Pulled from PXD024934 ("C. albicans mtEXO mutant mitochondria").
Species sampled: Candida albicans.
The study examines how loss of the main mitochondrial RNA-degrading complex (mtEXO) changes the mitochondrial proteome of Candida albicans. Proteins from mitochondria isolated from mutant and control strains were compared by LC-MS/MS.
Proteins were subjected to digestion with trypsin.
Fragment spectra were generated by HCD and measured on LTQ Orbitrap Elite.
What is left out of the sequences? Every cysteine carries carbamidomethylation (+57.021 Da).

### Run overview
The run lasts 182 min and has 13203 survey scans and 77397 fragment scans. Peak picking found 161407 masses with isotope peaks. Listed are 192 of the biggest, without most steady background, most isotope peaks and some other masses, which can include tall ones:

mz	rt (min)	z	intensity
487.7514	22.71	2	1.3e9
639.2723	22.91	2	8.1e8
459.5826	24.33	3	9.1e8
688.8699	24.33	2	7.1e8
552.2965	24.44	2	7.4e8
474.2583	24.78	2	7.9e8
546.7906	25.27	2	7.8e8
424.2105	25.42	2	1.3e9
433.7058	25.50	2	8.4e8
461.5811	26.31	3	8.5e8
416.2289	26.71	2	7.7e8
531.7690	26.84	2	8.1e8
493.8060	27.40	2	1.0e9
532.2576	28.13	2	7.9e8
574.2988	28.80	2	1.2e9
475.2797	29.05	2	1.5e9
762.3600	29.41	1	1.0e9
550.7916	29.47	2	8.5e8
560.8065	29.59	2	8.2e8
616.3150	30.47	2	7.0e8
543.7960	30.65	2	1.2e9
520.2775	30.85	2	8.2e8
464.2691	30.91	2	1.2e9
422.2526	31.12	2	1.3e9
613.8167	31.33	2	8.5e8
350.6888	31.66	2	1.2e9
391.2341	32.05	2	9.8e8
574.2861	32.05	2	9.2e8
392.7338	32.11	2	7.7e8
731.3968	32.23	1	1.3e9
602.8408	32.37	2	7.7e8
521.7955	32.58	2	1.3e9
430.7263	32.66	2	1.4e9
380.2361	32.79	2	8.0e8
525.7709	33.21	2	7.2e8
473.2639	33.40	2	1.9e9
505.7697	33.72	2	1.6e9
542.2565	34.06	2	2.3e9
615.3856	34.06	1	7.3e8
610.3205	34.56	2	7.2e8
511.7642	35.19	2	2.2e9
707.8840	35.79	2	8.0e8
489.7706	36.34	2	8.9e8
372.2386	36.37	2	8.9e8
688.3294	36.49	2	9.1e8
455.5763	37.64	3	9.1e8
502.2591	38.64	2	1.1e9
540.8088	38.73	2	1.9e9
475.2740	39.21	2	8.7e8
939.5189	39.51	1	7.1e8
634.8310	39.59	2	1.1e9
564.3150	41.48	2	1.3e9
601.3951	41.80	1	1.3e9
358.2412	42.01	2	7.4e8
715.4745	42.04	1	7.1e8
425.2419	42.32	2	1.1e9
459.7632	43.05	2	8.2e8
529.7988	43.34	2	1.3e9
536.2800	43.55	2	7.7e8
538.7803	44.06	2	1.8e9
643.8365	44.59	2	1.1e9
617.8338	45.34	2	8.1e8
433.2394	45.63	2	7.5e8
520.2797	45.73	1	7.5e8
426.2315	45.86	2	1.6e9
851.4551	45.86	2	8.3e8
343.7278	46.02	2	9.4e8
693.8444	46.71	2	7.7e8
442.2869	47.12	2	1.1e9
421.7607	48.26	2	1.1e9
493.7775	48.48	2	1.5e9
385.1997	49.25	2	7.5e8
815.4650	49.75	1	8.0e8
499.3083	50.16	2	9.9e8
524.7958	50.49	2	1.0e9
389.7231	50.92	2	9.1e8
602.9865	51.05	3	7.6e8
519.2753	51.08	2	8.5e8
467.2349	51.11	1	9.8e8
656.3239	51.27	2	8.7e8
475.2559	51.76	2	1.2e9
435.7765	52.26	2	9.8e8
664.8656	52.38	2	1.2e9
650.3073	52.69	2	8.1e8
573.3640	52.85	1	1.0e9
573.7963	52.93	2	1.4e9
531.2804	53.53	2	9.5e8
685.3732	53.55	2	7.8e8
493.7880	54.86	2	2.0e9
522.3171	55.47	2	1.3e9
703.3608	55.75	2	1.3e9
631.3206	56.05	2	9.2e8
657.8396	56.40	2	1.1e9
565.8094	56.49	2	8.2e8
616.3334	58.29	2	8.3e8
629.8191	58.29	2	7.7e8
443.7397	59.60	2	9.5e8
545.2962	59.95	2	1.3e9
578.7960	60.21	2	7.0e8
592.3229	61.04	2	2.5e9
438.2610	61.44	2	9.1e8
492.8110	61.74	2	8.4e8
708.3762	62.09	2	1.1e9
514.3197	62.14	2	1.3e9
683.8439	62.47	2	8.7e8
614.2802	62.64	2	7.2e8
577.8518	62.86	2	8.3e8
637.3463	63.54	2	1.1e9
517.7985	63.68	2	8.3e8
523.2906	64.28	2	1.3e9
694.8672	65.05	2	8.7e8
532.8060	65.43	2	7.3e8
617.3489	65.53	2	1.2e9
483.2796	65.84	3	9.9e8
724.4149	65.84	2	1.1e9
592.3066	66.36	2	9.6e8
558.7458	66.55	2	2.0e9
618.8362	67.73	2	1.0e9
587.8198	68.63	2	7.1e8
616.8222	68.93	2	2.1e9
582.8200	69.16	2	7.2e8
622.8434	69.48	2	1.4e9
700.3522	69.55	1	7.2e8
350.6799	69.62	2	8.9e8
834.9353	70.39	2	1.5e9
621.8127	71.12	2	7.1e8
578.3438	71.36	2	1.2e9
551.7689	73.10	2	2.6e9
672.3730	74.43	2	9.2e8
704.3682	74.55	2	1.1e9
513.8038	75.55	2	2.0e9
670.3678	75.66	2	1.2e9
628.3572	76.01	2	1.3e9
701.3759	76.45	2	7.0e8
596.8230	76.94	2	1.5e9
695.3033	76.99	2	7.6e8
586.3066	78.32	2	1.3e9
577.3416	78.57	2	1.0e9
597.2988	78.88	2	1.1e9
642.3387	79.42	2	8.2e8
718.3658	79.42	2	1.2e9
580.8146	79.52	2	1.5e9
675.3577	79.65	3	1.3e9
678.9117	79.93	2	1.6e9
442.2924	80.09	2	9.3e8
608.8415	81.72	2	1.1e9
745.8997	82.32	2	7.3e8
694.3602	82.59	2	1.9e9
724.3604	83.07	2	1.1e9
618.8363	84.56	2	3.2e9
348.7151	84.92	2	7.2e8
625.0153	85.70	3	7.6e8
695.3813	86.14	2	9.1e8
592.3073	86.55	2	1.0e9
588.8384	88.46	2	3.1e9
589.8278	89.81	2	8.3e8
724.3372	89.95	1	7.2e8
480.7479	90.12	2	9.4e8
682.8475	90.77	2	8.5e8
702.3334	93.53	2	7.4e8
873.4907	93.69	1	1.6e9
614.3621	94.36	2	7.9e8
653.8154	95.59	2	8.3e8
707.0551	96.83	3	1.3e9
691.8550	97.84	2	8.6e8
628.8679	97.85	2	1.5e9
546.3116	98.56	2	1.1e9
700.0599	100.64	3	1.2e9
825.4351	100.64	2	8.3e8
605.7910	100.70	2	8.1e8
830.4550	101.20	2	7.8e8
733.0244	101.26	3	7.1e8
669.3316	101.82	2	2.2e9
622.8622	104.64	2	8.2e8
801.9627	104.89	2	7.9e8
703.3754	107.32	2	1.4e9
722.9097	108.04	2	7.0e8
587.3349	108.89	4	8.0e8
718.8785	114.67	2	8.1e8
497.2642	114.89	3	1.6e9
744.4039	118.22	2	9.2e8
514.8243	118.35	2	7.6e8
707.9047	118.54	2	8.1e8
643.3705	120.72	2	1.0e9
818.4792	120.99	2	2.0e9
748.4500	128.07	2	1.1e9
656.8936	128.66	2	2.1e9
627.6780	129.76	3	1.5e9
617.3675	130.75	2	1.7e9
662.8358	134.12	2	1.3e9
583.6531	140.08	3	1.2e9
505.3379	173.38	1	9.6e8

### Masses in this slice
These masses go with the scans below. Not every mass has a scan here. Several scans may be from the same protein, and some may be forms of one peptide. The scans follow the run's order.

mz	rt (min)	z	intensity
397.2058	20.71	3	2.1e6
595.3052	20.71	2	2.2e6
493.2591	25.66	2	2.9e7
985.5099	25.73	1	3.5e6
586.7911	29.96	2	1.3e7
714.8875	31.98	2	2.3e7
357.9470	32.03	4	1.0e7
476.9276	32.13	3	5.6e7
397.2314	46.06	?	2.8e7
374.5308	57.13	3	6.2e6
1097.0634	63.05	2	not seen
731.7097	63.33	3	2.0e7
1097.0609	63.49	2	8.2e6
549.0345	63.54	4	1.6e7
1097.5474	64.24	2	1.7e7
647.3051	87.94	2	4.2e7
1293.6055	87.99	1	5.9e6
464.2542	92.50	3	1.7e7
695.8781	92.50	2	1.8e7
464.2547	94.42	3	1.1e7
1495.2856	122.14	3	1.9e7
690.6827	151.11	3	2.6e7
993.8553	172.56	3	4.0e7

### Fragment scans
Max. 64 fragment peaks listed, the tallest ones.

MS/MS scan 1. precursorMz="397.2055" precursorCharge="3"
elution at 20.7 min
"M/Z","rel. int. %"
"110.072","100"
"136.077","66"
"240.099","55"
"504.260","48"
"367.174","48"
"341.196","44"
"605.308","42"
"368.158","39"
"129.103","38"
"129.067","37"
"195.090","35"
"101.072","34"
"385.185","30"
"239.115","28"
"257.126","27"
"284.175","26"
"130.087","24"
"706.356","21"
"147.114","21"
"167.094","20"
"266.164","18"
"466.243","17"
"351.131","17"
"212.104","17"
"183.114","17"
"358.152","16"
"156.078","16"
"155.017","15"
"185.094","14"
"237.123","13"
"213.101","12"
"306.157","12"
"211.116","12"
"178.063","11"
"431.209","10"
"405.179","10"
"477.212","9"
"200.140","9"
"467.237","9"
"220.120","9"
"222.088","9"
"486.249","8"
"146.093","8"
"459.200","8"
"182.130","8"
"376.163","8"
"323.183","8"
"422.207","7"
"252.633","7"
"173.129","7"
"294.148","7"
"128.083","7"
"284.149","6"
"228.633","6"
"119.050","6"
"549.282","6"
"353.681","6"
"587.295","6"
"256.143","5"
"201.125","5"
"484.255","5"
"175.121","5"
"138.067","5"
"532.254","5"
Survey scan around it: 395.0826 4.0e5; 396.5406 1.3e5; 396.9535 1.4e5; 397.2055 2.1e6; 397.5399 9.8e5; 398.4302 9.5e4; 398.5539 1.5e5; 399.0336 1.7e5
Explained peaks:
110.072	immonium H
136.077	immonium Y
240.099	b2-NH3
504.260	y4
367.174	b3-H2O
341.196	y3
605.308	y5
368.158	b3-NH3
129.103	y1-H2O
195.090	int. GH
101.072	a1
385.185	b3
239.115	b2-H2O
257.126	b2
284.175	y2
130.087	y1-NH3
706.356	y6
147.114	y1
167.094	int. GH-CO
266.164	y2-H2O
466.243	b4-H2O
183.114	int. VT-H2O
358.152	int. YGH
486.249	y4-H2O
459.200	int. TYGH
323.183	y3-H2O
252.633	y4 2+
173.129	int. VT-CO
353.681	y6 2+
587.295	y5-H2O
201.125	int. VT
484.255	b4
What it could be:
1. QQQVTTYGHK (0.99)
Source protein: Dolichyl-phosphate-mannose--protein mannosyltransferase 2 (PMT2, Q5ADM9)

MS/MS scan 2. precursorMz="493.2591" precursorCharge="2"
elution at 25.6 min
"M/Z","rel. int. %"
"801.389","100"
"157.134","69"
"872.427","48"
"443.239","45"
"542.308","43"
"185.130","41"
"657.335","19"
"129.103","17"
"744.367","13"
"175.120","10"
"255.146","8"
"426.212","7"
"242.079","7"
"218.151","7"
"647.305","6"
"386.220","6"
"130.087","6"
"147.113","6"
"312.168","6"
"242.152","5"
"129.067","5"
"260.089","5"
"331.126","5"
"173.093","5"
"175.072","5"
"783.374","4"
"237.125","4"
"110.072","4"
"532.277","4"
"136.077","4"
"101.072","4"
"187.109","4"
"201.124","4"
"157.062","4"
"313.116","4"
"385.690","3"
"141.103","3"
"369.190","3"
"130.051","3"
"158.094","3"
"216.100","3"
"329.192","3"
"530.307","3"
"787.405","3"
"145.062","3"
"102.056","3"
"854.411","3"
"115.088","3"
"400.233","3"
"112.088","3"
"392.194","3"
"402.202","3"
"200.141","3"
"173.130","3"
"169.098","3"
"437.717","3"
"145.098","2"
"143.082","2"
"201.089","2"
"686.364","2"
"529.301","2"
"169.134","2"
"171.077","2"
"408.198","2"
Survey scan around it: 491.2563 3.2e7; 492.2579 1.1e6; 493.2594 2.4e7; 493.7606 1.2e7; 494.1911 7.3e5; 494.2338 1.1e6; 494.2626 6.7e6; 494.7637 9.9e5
Explained peaks:
801.389	y9
157.134	a2
872.427	y10
443.239	y5
542.308	y6
185.130	b2
657.335	y7
744.367	y8
175.120	y1
255.146	y2-NH3
426.212	y5-NH3
242.079	int. GSD-H2O
386.220	y4
312.168	y3-NH3
242.152	b3
129.067	int. AG
260.089	int. GSD
331.126	int. AGSD
783.374	y9-H2O
101.072	int. AG-CO
369.190	y4-NH3
158.094	y1-NH3
216.100	int. AGS
329.192	y3
145.062	int. GS
854.411	y10-H2O
112.088	immonium R-NH3
392.194	y9-H2O 2+
What it could be:
1. LAGSDVGGGPR (0.99)
Source protein: Dolichyl-phosphate-mannose--protein mannosyltransferase 2 (PMT2, Q5ADM9)

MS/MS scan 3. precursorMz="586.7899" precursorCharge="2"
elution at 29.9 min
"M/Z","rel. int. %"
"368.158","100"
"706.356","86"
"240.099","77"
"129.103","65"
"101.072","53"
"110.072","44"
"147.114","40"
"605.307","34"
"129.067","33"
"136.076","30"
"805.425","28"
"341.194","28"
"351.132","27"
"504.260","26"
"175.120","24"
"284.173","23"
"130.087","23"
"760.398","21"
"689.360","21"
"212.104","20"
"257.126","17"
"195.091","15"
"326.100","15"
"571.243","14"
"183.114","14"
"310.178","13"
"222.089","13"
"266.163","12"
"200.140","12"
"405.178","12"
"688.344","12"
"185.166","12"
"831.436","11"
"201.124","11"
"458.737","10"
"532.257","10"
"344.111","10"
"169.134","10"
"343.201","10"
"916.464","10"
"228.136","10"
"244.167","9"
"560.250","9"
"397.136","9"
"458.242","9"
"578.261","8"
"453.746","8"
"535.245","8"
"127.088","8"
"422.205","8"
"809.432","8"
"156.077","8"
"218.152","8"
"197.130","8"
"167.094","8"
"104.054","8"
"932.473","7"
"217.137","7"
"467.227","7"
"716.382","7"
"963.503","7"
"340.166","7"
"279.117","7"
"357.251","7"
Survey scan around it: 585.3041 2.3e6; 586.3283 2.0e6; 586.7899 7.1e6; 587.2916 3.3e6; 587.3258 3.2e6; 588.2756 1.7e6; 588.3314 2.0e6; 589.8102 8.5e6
Compared with scan 1, this peptide measures about 17.03 Da lighter. Recurring here: scan 1's y1, y2, y3, y4, y5 and y6. Shifted by that mass: scan 1's b2 to 240.099, b3 to 368.158, b4 to 467.227.
Explained peaks:
368.158	b3
706.356	y6
240.099	b2
129.103	y1-H2O
101.072	immonium Q
110.072	immonium H
147.114	y1
605.307	y5
136.076	immonium Y
805.425	y7
341.194	y3
351.132	b3-NH3
504.260	y4
284.173	y2
130.087	y1-NH3
212.104	a2
257.126	int. QQ
183.114	int. VT-H2O
222.089	b2-H2O
266.163	y2-H2O
200.140	int. QV-CO
688.344	y6-H2O
201.124	int. VT
458.737	y8-NH3 2+
916.464	y8-NH3
228.136	int. QV
458.242	y8-H2O 2+
467.227	b4
340.166	a3
What it could be:
1. [-17.0265]-QQQVTTYGHK (0.99)
Source protein: Dolichyl-phosphate-mannose--protein mannosyltransferase 2 (PMT2, Q5ADM9)

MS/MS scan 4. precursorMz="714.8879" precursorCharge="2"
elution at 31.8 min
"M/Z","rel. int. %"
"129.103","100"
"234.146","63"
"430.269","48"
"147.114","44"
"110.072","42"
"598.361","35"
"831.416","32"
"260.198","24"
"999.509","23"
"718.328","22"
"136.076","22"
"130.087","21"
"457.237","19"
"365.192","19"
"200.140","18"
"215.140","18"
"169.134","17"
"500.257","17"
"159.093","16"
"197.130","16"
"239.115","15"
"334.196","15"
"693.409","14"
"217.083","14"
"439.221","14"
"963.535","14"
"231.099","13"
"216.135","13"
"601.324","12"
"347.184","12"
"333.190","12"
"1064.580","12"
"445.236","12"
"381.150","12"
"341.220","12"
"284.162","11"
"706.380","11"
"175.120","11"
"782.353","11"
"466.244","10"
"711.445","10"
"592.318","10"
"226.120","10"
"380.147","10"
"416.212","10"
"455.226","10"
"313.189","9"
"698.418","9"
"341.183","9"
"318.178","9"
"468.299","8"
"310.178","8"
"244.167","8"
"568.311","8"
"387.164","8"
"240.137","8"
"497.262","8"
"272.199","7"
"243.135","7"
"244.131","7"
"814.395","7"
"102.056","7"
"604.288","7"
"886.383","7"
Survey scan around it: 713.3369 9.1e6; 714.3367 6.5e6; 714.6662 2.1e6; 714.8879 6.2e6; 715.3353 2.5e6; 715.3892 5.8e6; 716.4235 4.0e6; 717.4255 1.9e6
Explained peaks:
129.103	y1-H2O
234.146	y2
430.269	y4
147.114	y1
110.072	immonium H
598.361	y6
831.416	b7
999.509	b9
718.328	b6
130.087	y1-NH3
365.192	b3
200.140	a2
169.134	int. PV-CO
500.257	b9 2+
197.130	int. PV
239.115	int. HT
963.535	y9
216.135	y2-H2O
601.324	y11 2+
347.184	b3-H2O
1064.580	y10
284.162	int. PVS
706.380	p-NH3 2+
466.244	b4
711.445	y7
592.318	y11-H2O 2+
416.212	b7 2+
814.395	b7-NH3
What it could be:
1. NLHTHDIPAPVSK (0.99)
Source protein: Dolichyl-phosphate-mannose--protein mannosyltransferase 2 (PMT2, Q5ADM9)

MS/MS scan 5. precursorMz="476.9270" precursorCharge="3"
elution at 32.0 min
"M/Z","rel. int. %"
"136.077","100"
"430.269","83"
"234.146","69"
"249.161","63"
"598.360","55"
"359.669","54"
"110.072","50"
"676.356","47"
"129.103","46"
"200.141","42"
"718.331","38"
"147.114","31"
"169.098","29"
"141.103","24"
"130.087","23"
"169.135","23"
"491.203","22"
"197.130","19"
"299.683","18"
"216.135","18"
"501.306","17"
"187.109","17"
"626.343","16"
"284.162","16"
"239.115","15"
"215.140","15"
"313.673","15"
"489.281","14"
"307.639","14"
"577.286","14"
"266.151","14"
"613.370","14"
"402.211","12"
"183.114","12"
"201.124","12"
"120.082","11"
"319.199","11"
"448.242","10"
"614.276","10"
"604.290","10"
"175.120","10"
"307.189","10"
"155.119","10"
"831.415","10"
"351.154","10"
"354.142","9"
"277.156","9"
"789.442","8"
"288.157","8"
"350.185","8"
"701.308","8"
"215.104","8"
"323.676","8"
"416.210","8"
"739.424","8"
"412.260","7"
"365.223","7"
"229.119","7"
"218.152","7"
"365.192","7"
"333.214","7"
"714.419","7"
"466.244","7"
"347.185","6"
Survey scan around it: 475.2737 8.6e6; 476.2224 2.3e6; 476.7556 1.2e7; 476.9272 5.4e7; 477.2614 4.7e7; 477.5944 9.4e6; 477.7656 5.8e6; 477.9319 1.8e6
The same neutral mass as scan 4, at another charge and at about the same time. The peaks in common include that scan's b4, b6, b7, b7 2+, y1, y2, y4 and y6.
Explained peaks:
430.269	y4
234.146	y2
598.360	y6
359.669	b6 2+
110.072	immonium H
129.103	y1-H2O
200.141	a2
718.331	b6
147.114	y1
169.098	int. PA
141.103	int. PA-CO
130.087	y1-NH3
169.135	int. PV-CO
491.203	int. HTHD
197.130	int. PV
299.683	y6 2+
216.135	y2-H2O
501.306	y5
187.109	int. VS
284.162	int. PVS
239.115	int. HT
266.151	int. PAP
201.124	int. DI-CO
831.415	b7
351.154	b6-NH3 2+
354.142	int. THD
701.308	b6-NH3
416.210	b7 2+
412.260	y4-H2O
365.223	int. PAPV
229.119	int. DI
365.192	b3
333.214	y3
466.244	b4
347.185	b3-H2O
What it could be:
1. NLHTHDIPAPVSK (0.99)
Source protein: Dolichyl-phosphate-mannose--protein mannosyltransferase 2 (PMT2, Q5ADM9)
Probable co-eluting peptide: YIVEETAK (2+, m/z 476.76): y2 218.152, b2 277.156, y3 319.199, y4 448.242, y5 577.286, y6 676.356, y7 789.442

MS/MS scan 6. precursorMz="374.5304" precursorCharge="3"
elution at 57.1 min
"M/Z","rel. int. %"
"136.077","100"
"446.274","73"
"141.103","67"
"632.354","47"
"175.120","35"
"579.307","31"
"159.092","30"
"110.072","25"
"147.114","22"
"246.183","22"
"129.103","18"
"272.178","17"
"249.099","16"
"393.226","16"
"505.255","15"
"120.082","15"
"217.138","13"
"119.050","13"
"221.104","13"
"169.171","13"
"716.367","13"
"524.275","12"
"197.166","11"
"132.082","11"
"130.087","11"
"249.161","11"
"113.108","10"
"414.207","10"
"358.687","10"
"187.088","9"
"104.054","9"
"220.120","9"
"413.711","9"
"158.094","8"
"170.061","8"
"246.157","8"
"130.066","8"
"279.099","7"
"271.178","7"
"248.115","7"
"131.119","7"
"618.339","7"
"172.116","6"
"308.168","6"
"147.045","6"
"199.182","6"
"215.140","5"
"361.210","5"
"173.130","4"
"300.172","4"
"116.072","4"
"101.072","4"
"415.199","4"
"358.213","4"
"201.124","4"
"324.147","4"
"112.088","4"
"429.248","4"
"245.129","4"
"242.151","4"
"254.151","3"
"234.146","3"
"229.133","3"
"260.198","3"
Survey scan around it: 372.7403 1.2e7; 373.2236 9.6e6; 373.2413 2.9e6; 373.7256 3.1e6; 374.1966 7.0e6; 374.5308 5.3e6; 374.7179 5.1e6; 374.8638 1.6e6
Explained peaks:
136.077	immonium Y
175.120	y1
579.307	y4
159.092	immonium W
110.072	immonium H
393.226	y3
120.082	immonium F
716.367	y5
249.161	a2
414.207	y6-NH3 2+
358.687	y5 2+
158.094	y1-NH3
246.157	y2
101.072	immonium Q
112.088	immonium R-NH3
229.133	y2-NH3
What it could be:
1. YIQHWFAR picked at isotope +1 (0.99)
Source protein: Dolichyl-phosphate-mannose--protein mannosyltransferase 2 (PMT2, Q5ADM9)

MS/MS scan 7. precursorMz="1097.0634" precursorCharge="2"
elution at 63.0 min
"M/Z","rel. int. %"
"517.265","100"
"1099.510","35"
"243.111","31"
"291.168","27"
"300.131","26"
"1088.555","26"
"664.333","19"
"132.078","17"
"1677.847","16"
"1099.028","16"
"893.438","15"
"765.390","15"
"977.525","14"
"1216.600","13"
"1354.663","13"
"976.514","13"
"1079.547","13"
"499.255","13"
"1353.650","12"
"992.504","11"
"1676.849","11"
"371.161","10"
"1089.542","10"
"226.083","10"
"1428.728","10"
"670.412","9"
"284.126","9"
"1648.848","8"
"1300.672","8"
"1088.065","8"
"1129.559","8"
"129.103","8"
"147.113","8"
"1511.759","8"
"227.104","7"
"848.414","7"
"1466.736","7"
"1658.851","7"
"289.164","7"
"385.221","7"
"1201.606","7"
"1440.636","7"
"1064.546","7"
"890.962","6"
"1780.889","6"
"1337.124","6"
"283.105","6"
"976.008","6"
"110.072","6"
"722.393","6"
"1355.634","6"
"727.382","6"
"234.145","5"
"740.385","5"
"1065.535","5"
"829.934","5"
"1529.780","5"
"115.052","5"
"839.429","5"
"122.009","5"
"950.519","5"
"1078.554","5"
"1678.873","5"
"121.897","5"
Explained peaks:
517.265	y5
243.111	b2
291.168	y3
300.131	b3
1088.555	p-NH3 2+
664.333	y6
1677.847	b16 isotope
893.438	y8
765.390	y7
977.525	b10
1216.600	y11
1354.663	y12 isotope
976.514	y19 2+ isotope
499.255	y5-H2O
1353.650	y12
992.504	y9
1676.849	b16
226.083	b2-NH3
1428.728	b14
284.126	int. PEG
1300.672	b13
1088.065	p-H2O 2+
1129.559	y10
129.103	y1-H2O
147.113	y1
1511.759	b15-H2O
227.104	int. PE
1466.736	y13
1658.851	b16-H2O
1201.606	b12
1064.546	b11
890.962	y17 2+
1780.889	y17
283.105	b3-NH3
976.008	y19 2+
110.072	immonium H
727.382	b8
234.145	y2
829.934	b16-H2O 2+
1529.780	b15
115.052	int. GG
What it could be:
1. NQGLSGGLLHSHVQTFPEGSK (0.99)
Source protein: Dolichyl-phosphate-mannose--protein mannosyltransferase 2 (PMT2, Q5ADM9)

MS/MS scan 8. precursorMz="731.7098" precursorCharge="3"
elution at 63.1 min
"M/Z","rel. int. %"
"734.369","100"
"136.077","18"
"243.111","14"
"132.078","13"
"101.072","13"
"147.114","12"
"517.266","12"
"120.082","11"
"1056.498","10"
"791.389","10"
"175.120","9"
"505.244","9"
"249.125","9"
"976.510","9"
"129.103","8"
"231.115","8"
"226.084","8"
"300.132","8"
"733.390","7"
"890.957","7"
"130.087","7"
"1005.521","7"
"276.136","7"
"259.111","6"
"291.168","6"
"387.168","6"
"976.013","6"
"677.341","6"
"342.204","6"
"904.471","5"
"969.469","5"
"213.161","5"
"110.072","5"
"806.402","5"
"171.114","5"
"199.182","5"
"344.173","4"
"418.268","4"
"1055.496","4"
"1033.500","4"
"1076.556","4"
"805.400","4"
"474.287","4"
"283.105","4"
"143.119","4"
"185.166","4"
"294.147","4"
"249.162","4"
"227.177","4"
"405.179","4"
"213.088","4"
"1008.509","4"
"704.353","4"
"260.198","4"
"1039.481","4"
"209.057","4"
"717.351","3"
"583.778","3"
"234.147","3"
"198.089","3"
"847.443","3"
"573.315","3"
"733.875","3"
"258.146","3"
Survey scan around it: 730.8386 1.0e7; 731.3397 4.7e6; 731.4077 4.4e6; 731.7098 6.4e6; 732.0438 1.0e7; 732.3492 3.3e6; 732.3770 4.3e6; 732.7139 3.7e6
The same neutral mass as scan 7, at another charge and at about the same time. Recurring here: scan 7's b2, b3, y1, y2, y3, y5, y17 2+ and y19 2+.
Explained peaks:
243.111	b2
101.072	immonium Q
147.114	y1
517.266	y5
120.082	immonium F
976.510	y19 2+ isotope
129.103	y1-H2O
226.084	b2-NH3
300.132	b3
890.957	y17 2+
130.087	y1-NH3
291.168	y3
976.013	y19 2+
677.341	y12 2+
110.072	immonium H
283.105	b3-NH3
234.147	y2
847.443	y16 2+
733.875	y13 2+
258.146	int. GLS
What it could be:
1. NQGLSGGLLHSHVQTFPEGSK (0.99)
Source protein: Dolichyl-phosphate-mannose--protein mannosyltransferase 2 (PMT2, Q5ADM9)
Probable co-eluting peptide: EFQSYEEETGLK (2+, m/z 730.33): y2 260.198, b3 405.179, y4 418.268, y7 805.400, y9 1055.496

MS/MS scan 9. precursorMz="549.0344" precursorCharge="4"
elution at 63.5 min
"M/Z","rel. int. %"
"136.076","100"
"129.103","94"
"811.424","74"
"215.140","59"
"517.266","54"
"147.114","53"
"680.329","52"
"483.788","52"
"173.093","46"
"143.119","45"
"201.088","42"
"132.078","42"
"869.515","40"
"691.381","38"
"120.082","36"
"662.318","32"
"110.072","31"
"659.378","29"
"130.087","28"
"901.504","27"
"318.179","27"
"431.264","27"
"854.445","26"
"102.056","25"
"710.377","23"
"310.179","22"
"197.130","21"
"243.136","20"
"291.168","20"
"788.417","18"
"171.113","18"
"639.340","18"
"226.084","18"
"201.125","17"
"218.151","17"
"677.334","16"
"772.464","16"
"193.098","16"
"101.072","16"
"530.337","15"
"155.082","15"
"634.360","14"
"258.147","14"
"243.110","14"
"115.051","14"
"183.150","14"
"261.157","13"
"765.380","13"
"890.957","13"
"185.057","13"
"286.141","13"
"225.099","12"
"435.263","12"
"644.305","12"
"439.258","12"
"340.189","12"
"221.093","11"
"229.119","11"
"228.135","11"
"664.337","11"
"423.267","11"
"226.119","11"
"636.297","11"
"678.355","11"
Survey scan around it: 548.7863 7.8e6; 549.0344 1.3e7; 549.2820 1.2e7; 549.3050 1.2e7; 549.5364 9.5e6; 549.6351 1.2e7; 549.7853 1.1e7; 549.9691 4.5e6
Same neutral mass as scan 8, in a different charge state and at about the same time. Recurring here: scan 8's b2, y1, y3, y5, y12 2+ and y17 2+.
Explained peaks:
129.103	y1-H2O
517.266	y5
147.114	y1
120.082	immonium F
110.072	immonium H
130.087	y1-NH3
102.056	immonium E
291.168	y3
226.084	b2-NH3
677.334	y12 2+
101.072	immonium Q
243.110	b2
765.380	y7
890.957	y17 2+
225.099	b2-H2O
664.337	y6
What it could be:
1. NQGLSGGLLHSHVQTFPEGSK (0.90)
Source protein: Dolichyl-phosphate-mannose--protein mannosyltransferase 2 (PMT2, Q5ADM9)

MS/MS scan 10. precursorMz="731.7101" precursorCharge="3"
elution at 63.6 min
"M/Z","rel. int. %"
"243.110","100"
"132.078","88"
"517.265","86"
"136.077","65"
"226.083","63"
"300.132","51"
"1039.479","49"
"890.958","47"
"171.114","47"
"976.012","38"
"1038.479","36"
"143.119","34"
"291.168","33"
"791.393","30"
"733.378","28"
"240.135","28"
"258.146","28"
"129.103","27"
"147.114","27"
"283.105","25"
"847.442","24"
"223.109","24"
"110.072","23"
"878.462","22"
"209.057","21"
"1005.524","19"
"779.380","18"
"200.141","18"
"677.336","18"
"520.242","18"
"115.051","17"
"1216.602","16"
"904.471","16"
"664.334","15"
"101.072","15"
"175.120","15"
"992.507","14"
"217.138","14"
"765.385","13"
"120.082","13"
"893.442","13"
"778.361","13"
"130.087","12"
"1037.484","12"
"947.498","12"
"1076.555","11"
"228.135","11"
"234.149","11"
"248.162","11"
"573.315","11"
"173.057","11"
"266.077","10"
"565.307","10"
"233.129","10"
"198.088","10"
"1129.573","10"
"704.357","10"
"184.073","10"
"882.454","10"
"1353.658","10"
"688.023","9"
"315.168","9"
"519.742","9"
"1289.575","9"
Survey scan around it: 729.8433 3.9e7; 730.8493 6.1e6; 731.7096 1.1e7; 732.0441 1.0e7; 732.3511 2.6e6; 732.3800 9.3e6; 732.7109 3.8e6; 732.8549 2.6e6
The same neutral mass as scan 9, in a different charge state and at about the same time. The peaks in common include that scan's b2, y1, y3, y5, y6, y7, y12 2+ and y17 2+.
Explained peaks:
243.110	b2
517.265	y5
226.083	b2-NH3
300.132	b3
890.958	y17 2+
171.114	int. GL
976.012	y19 2+
143.119	int. GL-CO
291.168	y3
240.135	int. GLS-H2O
258.146	int. GLS
129.103	y1-H2O
147.114	y1
283.105	b3-NH3
847.442	y16 2+
110.072	immonium H
878.462	b17-H2O 2+
200.141	int. VQ-CO
677.336	y12 2+
115.051	int. GG
1216.602	y11
664.334	y6
101.072	immonium Q
992.507	y9
765.385	y7
120.082	immonium F
893.442	y8
130.087	y1-NH3
947.498	y18 2+
228.135	int. VQ
234.149	y2
1129.573	y10
1353.658	y12
315.168	int. GLSG
What it could be:
1. NQGLSGGLLHSHVQTFPEGSK (0.99)
Source protein: Dolichyl-phosphate-mannose--protein mannosyltransferase 2 (PMT2, Q5ADM9)

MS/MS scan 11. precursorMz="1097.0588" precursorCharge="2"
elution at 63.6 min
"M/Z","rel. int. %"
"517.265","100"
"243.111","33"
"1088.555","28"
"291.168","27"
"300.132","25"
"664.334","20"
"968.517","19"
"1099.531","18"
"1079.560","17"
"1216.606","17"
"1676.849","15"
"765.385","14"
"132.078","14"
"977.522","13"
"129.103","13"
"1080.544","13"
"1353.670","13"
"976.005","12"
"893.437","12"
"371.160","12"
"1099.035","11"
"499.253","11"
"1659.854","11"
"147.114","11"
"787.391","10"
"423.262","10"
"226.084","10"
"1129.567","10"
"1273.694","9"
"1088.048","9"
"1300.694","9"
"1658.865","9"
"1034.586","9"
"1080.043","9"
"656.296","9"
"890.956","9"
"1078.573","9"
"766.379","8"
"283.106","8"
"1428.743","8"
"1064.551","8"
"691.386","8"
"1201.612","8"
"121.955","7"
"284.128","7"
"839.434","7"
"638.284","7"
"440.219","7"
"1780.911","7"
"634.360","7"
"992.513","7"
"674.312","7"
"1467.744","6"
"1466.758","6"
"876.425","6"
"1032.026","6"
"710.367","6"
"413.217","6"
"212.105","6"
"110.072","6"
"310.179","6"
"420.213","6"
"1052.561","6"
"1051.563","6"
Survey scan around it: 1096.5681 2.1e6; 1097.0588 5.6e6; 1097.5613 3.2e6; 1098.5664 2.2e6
The same neutral mass as scan 8, in a different charge state. Shared peaks include that scan's b2, b3, y1, y3, y5, y17 2+ and y19 2+.
Explained peaks:
517.265	y5
243.111	b2
1088.555	p-NH3 2+
291.168	y3
300.132	b3
664.334	y6
1216.606	y11
1676.849	b16
765.385	y7
977.522	b10
129.103	y1-H2O
1353.670	y12
976.005	y19 2+
893.437	y8
371.160	int. PEGS
499.253	y5-H2O
1659.854	b16-NH3
147.114	y1
226.084	b2-NH3
1129.567	y10
1088.048	p-H2O 2+
1300.694	b13
1658.865	b16-H2O
890.956	y17 2+
283.106	b3-NH3
1428.743	b14
1064.551	b11
1201.612	b12
284.128	int. PEG
1780.911	y17
992.513	y9
1466.758	y13
876.425	y8-NH3
413.217	b4
110.072	immonium H
420.213	y4
What it could be:
1. NQGLSGGLLHSHVQTFPEGSK (0.99)
Source protein: Dolichyl-phosphate-mannose--protein mannosyltransferase 2 (PMT2, Q5ADM9)

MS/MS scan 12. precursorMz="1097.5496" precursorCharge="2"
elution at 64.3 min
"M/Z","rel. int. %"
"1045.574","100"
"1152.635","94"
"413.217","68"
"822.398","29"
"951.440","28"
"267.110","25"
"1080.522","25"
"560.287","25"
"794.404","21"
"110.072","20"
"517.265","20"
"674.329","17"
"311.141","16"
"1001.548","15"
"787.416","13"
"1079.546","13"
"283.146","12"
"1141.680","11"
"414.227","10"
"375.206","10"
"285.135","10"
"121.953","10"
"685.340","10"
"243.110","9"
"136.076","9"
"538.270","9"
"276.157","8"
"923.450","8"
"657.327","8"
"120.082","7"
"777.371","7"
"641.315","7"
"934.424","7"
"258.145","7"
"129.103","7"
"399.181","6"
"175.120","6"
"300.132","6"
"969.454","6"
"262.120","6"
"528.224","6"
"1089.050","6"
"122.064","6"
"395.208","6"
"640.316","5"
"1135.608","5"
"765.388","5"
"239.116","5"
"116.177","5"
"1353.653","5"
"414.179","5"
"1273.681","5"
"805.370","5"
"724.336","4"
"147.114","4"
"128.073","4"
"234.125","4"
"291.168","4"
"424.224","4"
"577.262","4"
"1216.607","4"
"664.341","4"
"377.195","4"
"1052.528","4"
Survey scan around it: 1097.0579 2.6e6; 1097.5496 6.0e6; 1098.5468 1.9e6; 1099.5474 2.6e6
Explained peaks:
413.217	b4
110.072	immonium H
517.265	y5
243.110	b2
120.082	immonium F
129.103	y1-H2O
300.132	b3
395.208	b4-H2O
765.388	y7
1353.653	y12
147.114	y1
291.168	y3
1216.607	y11
664.341	y6
What it could be:
1. NQGLSGGLLHSHVQTFPEGSK picked at isotope +1 (0.55)
Source protein: Dolichyl-phosphate-mannose--protein mannosyltransferase 2 (PMT2, Q5ADM9), if the peptide is right

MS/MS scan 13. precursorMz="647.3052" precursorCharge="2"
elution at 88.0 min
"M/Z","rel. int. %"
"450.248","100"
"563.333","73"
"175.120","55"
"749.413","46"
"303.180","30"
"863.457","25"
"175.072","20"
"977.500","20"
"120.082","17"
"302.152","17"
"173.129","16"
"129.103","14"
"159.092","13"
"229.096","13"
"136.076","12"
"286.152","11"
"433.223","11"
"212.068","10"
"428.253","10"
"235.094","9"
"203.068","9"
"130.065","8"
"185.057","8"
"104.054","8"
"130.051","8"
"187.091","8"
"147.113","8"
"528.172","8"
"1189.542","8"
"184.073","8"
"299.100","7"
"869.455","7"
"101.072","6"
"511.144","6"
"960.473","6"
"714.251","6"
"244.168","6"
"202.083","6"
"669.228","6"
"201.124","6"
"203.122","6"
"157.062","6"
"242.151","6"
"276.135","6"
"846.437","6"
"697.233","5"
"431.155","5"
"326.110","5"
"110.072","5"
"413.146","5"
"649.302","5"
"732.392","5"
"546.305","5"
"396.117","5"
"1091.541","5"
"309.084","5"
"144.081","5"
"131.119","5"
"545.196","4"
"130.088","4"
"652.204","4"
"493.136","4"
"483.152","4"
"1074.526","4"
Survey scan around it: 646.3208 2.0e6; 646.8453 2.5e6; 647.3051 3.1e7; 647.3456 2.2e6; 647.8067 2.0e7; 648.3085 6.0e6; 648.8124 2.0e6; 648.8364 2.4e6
Explained peaks:
450.248	y3
563.333	y4
175.120	y1
749.413	y5
303.180	y2
863.457	y6
175.072	a2
977.500	y7
120.082	immonium F
159.092	immonium W
229.096	int. NN
286.152	y2-NH3
433.223	y3-NH3
203.068	b2
185.057	b2-H2O
528.172	b5-NH3
184.073	int. SN-H2O
299.100	b3-H2O
101.072	immonium Q
960.473	y7-NH3
714.251	b6-NH3
202.083	int. SN
276.135	int. FQ
846.437	y6-NH3
431.155	b4
413.146	b4-H2O
732.392	y5-NH3
546.305	y4-NH3
1091.541	y8
545.196	b5
1074.526	y8-NH3
What it could be:
1. DSNNNWIFQR (0.99)
Source protein: Dolichyl-phosphate-mannose--protein mannosyltransferase 2 (PMT2, Q5ADM9)

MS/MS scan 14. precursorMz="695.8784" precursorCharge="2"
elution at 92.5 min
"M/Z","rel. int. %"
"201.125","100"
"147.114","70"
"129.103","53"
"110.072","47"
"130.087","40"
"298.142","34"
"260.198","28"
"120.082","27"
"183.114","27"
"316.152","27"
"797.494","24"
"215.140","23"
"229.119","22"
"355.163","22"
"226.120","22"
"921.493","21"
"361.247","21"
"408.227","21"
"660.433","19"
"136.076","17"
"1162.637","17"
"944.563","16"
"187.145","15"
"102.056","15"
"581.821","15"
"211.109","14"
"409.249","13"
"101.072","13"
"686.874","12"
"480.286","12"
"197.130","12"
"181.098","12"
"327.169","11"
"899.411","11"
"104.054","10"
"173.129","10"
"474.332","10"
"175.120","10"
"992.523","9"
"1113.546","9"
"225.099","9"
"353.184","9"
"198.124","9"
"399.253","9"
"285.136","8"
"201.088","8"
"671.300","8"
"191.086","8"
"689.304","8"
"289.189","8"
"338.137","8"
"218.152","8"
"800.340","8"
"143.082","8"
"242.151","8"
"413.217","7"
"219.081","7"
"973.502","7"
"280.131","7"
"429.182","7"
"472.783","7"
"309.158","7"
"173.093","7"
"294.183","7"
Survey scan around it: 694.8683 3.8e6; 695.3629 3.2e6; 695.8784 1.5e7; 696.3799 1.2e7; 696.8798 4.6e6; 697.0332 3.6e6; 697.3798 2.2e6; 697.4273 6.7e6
Explained peaks:
201.125	a2
147.114	y1
129.103	y1-H2O
110.072	immonium H
130.087	y1-NH3
298.142	b3-H2O
260.198	y2
120.082	immonium F
316.152	b3
797.494	y7
215.140	int. IT
229.119	b2
361.247	y3
660.433	y6
1162.637	y10
944.563	y8
187.145	int. IT-CO
102.056	a1
581.821	y10 2+
211.109	b2-H2O
686.874	p-H2O 2+
197.130	int. IT-H2O
899.411	b8-H2O
104.054	immonium M
474.332	y4
1113.546	b10-H2O
225.099	int. HS
399.253	y7 2+
285.136	int. FH
191.086	int. SM-CO
800.340	b7-H2O
219.081	int. SM
429.182	b4-H2O
472.783	y8 2+
What it could be:
1. EVSMFHSVITLK (0.99)
Source protein: Dolichyl-phosphate-mannose--protein mannosyltransferase 2 (PMT2, Q5ADM9)

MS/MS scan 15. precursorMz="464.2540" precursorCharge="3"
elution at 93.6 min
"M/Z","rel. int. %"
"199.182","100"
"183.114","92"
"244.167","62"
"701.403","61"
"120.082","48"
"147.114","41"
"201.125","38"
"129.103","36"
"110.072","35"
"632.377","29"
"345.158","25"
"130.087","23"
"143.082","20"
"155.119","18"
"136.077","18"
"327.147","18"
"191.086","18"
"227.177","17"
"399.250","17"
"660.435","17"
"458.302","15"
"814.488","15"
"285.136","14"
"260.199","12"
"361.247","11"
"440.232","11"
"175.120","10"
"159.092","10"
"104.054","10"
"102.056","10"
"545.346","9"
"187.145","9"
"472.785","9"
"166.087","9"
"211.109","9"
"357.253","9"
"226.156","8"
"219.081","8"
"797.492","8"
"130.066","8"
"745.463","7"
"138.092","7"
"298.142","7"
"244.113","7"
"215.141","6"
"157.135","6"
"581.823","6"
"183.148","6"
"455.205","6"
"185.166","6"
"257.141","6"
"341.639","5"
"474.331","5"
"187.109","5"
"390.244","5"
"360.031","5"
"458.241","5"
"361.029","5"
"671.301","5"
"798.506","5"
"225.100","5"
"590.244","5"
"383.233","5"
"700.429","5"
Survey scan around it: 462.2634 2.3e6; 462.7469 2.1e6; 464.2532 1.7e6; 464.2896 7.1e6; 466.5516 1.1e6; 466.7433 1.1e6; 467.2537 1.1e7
Same neutral mass as scan 14, in a different charge state. Shared peaks include that scan's y2, y3, y4, y6, y7, y7 2+, y8 2+ and y10 2+.
Explained peaks:
120.082	immonium F
147.114	y1
201.125	a2
129.103	y1-H2O
110.072	immonium H
130.087	y1-NH3
399.250	y7 2+
660.435	y6
260.199	y2
361.247	y3
104.054	immonium M
102.056	a1
472.785	y8 2+
211.109	b2-H2O
797.492	y7
298.142	b3-H2O
581.823	y10 2+
474.331	y4
390.244	y7-H2O 2+
What it could be:
1. EVSMFHSVITLK (0.99)
Source protein: Dolichyl-phosphate-mannose--protein mannosyltransferase 2 (PMT2, Q5ADM9)
Probable co-eluting peptide: IIGWTLPK (2+, m/z 464.29): b2 227.177, y2 244.167, y3 357.253, y4 458.302, y6 701.403, y7 814.488

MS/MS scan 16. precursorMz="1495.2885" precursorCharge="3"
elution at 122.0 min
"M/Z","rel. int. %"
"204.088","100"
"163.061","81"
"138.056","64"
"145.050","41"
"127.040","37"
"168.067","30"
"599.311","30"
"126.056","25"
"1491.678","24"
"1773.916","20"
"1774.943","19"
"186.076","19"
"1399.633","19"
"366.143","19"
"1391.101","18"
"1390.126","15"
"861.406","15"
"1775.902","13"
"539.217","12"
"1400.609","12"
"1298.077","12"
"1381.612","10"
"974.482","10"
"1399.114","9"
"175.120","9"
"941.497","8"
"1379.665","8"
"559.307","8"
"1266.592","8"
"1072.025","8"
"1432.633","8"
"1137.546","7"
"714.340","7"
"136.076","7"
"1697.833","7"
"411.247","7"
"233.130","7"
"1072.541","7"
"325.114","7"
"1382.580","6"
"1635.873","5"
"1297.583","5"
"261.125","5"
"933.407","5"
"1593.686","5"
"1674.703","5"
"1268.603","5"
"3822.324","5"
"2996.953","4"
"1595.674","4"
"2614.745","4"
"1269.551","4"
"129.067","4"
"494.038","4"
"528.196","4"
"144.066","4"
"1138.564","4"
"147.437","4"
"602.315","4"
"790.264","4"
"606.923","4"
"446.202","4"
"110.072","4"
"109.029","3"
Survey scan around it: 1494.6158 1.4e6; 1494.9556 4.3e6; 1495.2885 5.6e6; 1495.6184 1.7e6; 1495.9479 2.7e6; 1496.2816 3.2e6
Explained peaks:
204.088	HexNAc oxonium
138.056	HexNAc fragment oxonium
168.067	HexNAc-2H2O oxonium
599.311	y5
1491.678	Y1 2+
186.076	HexNAc-H2O oxonium
366.143	HexHexNAc oxonium
1390.126	Y0 2+
861.406	y7
539.217	int. PYYD
1298.077	y22 2+ isotope
974.482	y8
175.120	y1
1379.665	y11
1266.592	y10
1137.546	y9
714.340	y6
136.076	immonium Y
411.247	y3
233.130	int. PY-CO
1297.583	y22 2+
261.125	int. PY
528.196	Hex2HexNAc oxonium
144.066	HexNAc fragment oxonium
446.202	b4
110.072	immonium H
What it could be:
1. GQPYYDTSGN[+1704.6347]TTDIEYIFDGMHVR (0.90)
Source protein: Dolichyl-phosphate-mannose--protein mannosyltransferase 2 (PMT2, Q5ADM9)

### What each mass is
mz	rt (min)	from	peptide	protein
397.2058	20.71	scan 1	QQQVTTYGHK	PMT2
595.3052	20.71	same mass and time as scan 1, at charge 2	QQQVTTYGHK	PMT2
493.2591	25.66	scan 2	LAGSDVGGGPR	PMT2
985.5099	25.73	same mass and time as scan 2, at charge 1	LAGSDVGGGPR	PMT2
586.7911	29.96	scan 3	[-17.0265]-QQQVTTYGHK	PMT2
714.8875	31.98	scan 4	NLHTHDIPAPVSK	PMT2
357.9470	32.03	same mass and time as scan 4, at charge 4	NLHTHDIPAPVSK	PMT2
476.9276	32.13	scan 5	NLHTHDIPAPVSK	PMT2
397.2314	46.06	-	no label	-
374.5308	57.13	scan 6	YIQHWFAR picked at isotope +1	PMT2
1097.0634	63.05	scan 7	NQGLSGGLLHSHVQTFPEGSK	PMT2
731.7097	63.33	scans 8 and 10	NQGLSGGLLHSHVQTFPEGSK	PMT2
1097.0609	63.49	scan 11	NQGLSGGLLHSHVQTFPEGSK	PMT2
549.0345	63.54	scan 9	NQGLSGGLLHSHVQTFPEGSK	PMT2
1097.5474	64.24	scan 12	NQGLSGGLLHSHVQTFPEGSK picked at isotope +1 (uncertain)	PMT2, if the peptide is right
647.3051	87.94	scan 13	DSNNNWIFQR	PMT2
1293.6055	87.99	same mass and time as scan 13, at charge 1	DSNNNWIFQR	PMT2
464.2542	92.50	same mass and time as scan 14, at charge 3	EVSMFHSVITLK	PMT2
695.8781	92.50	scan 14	EVSMFHSVITLK	PMT2
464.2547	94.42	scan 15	EVSMFHSVITLK	PMT2
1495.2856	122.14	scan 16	GQPYYDTSGN[+1704.6347]TTDIEYIFDGMHVR	PMT2
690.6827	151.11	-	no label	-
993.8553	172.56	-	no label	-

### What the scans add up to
- Scans 1, 2, 3, 4, 5, 6, 7, 8, 9, 10, 11, 13, 14, 15 and 16: 8 peptides of Dolichyl-phosphate-mannose--protein mannosyltransferase 2 (PMT2, Q5ADM9). These scans cover residues 285-292, 333-396, 399-422 and 431-443 of its 769 residues. Scan 12 may belong here too.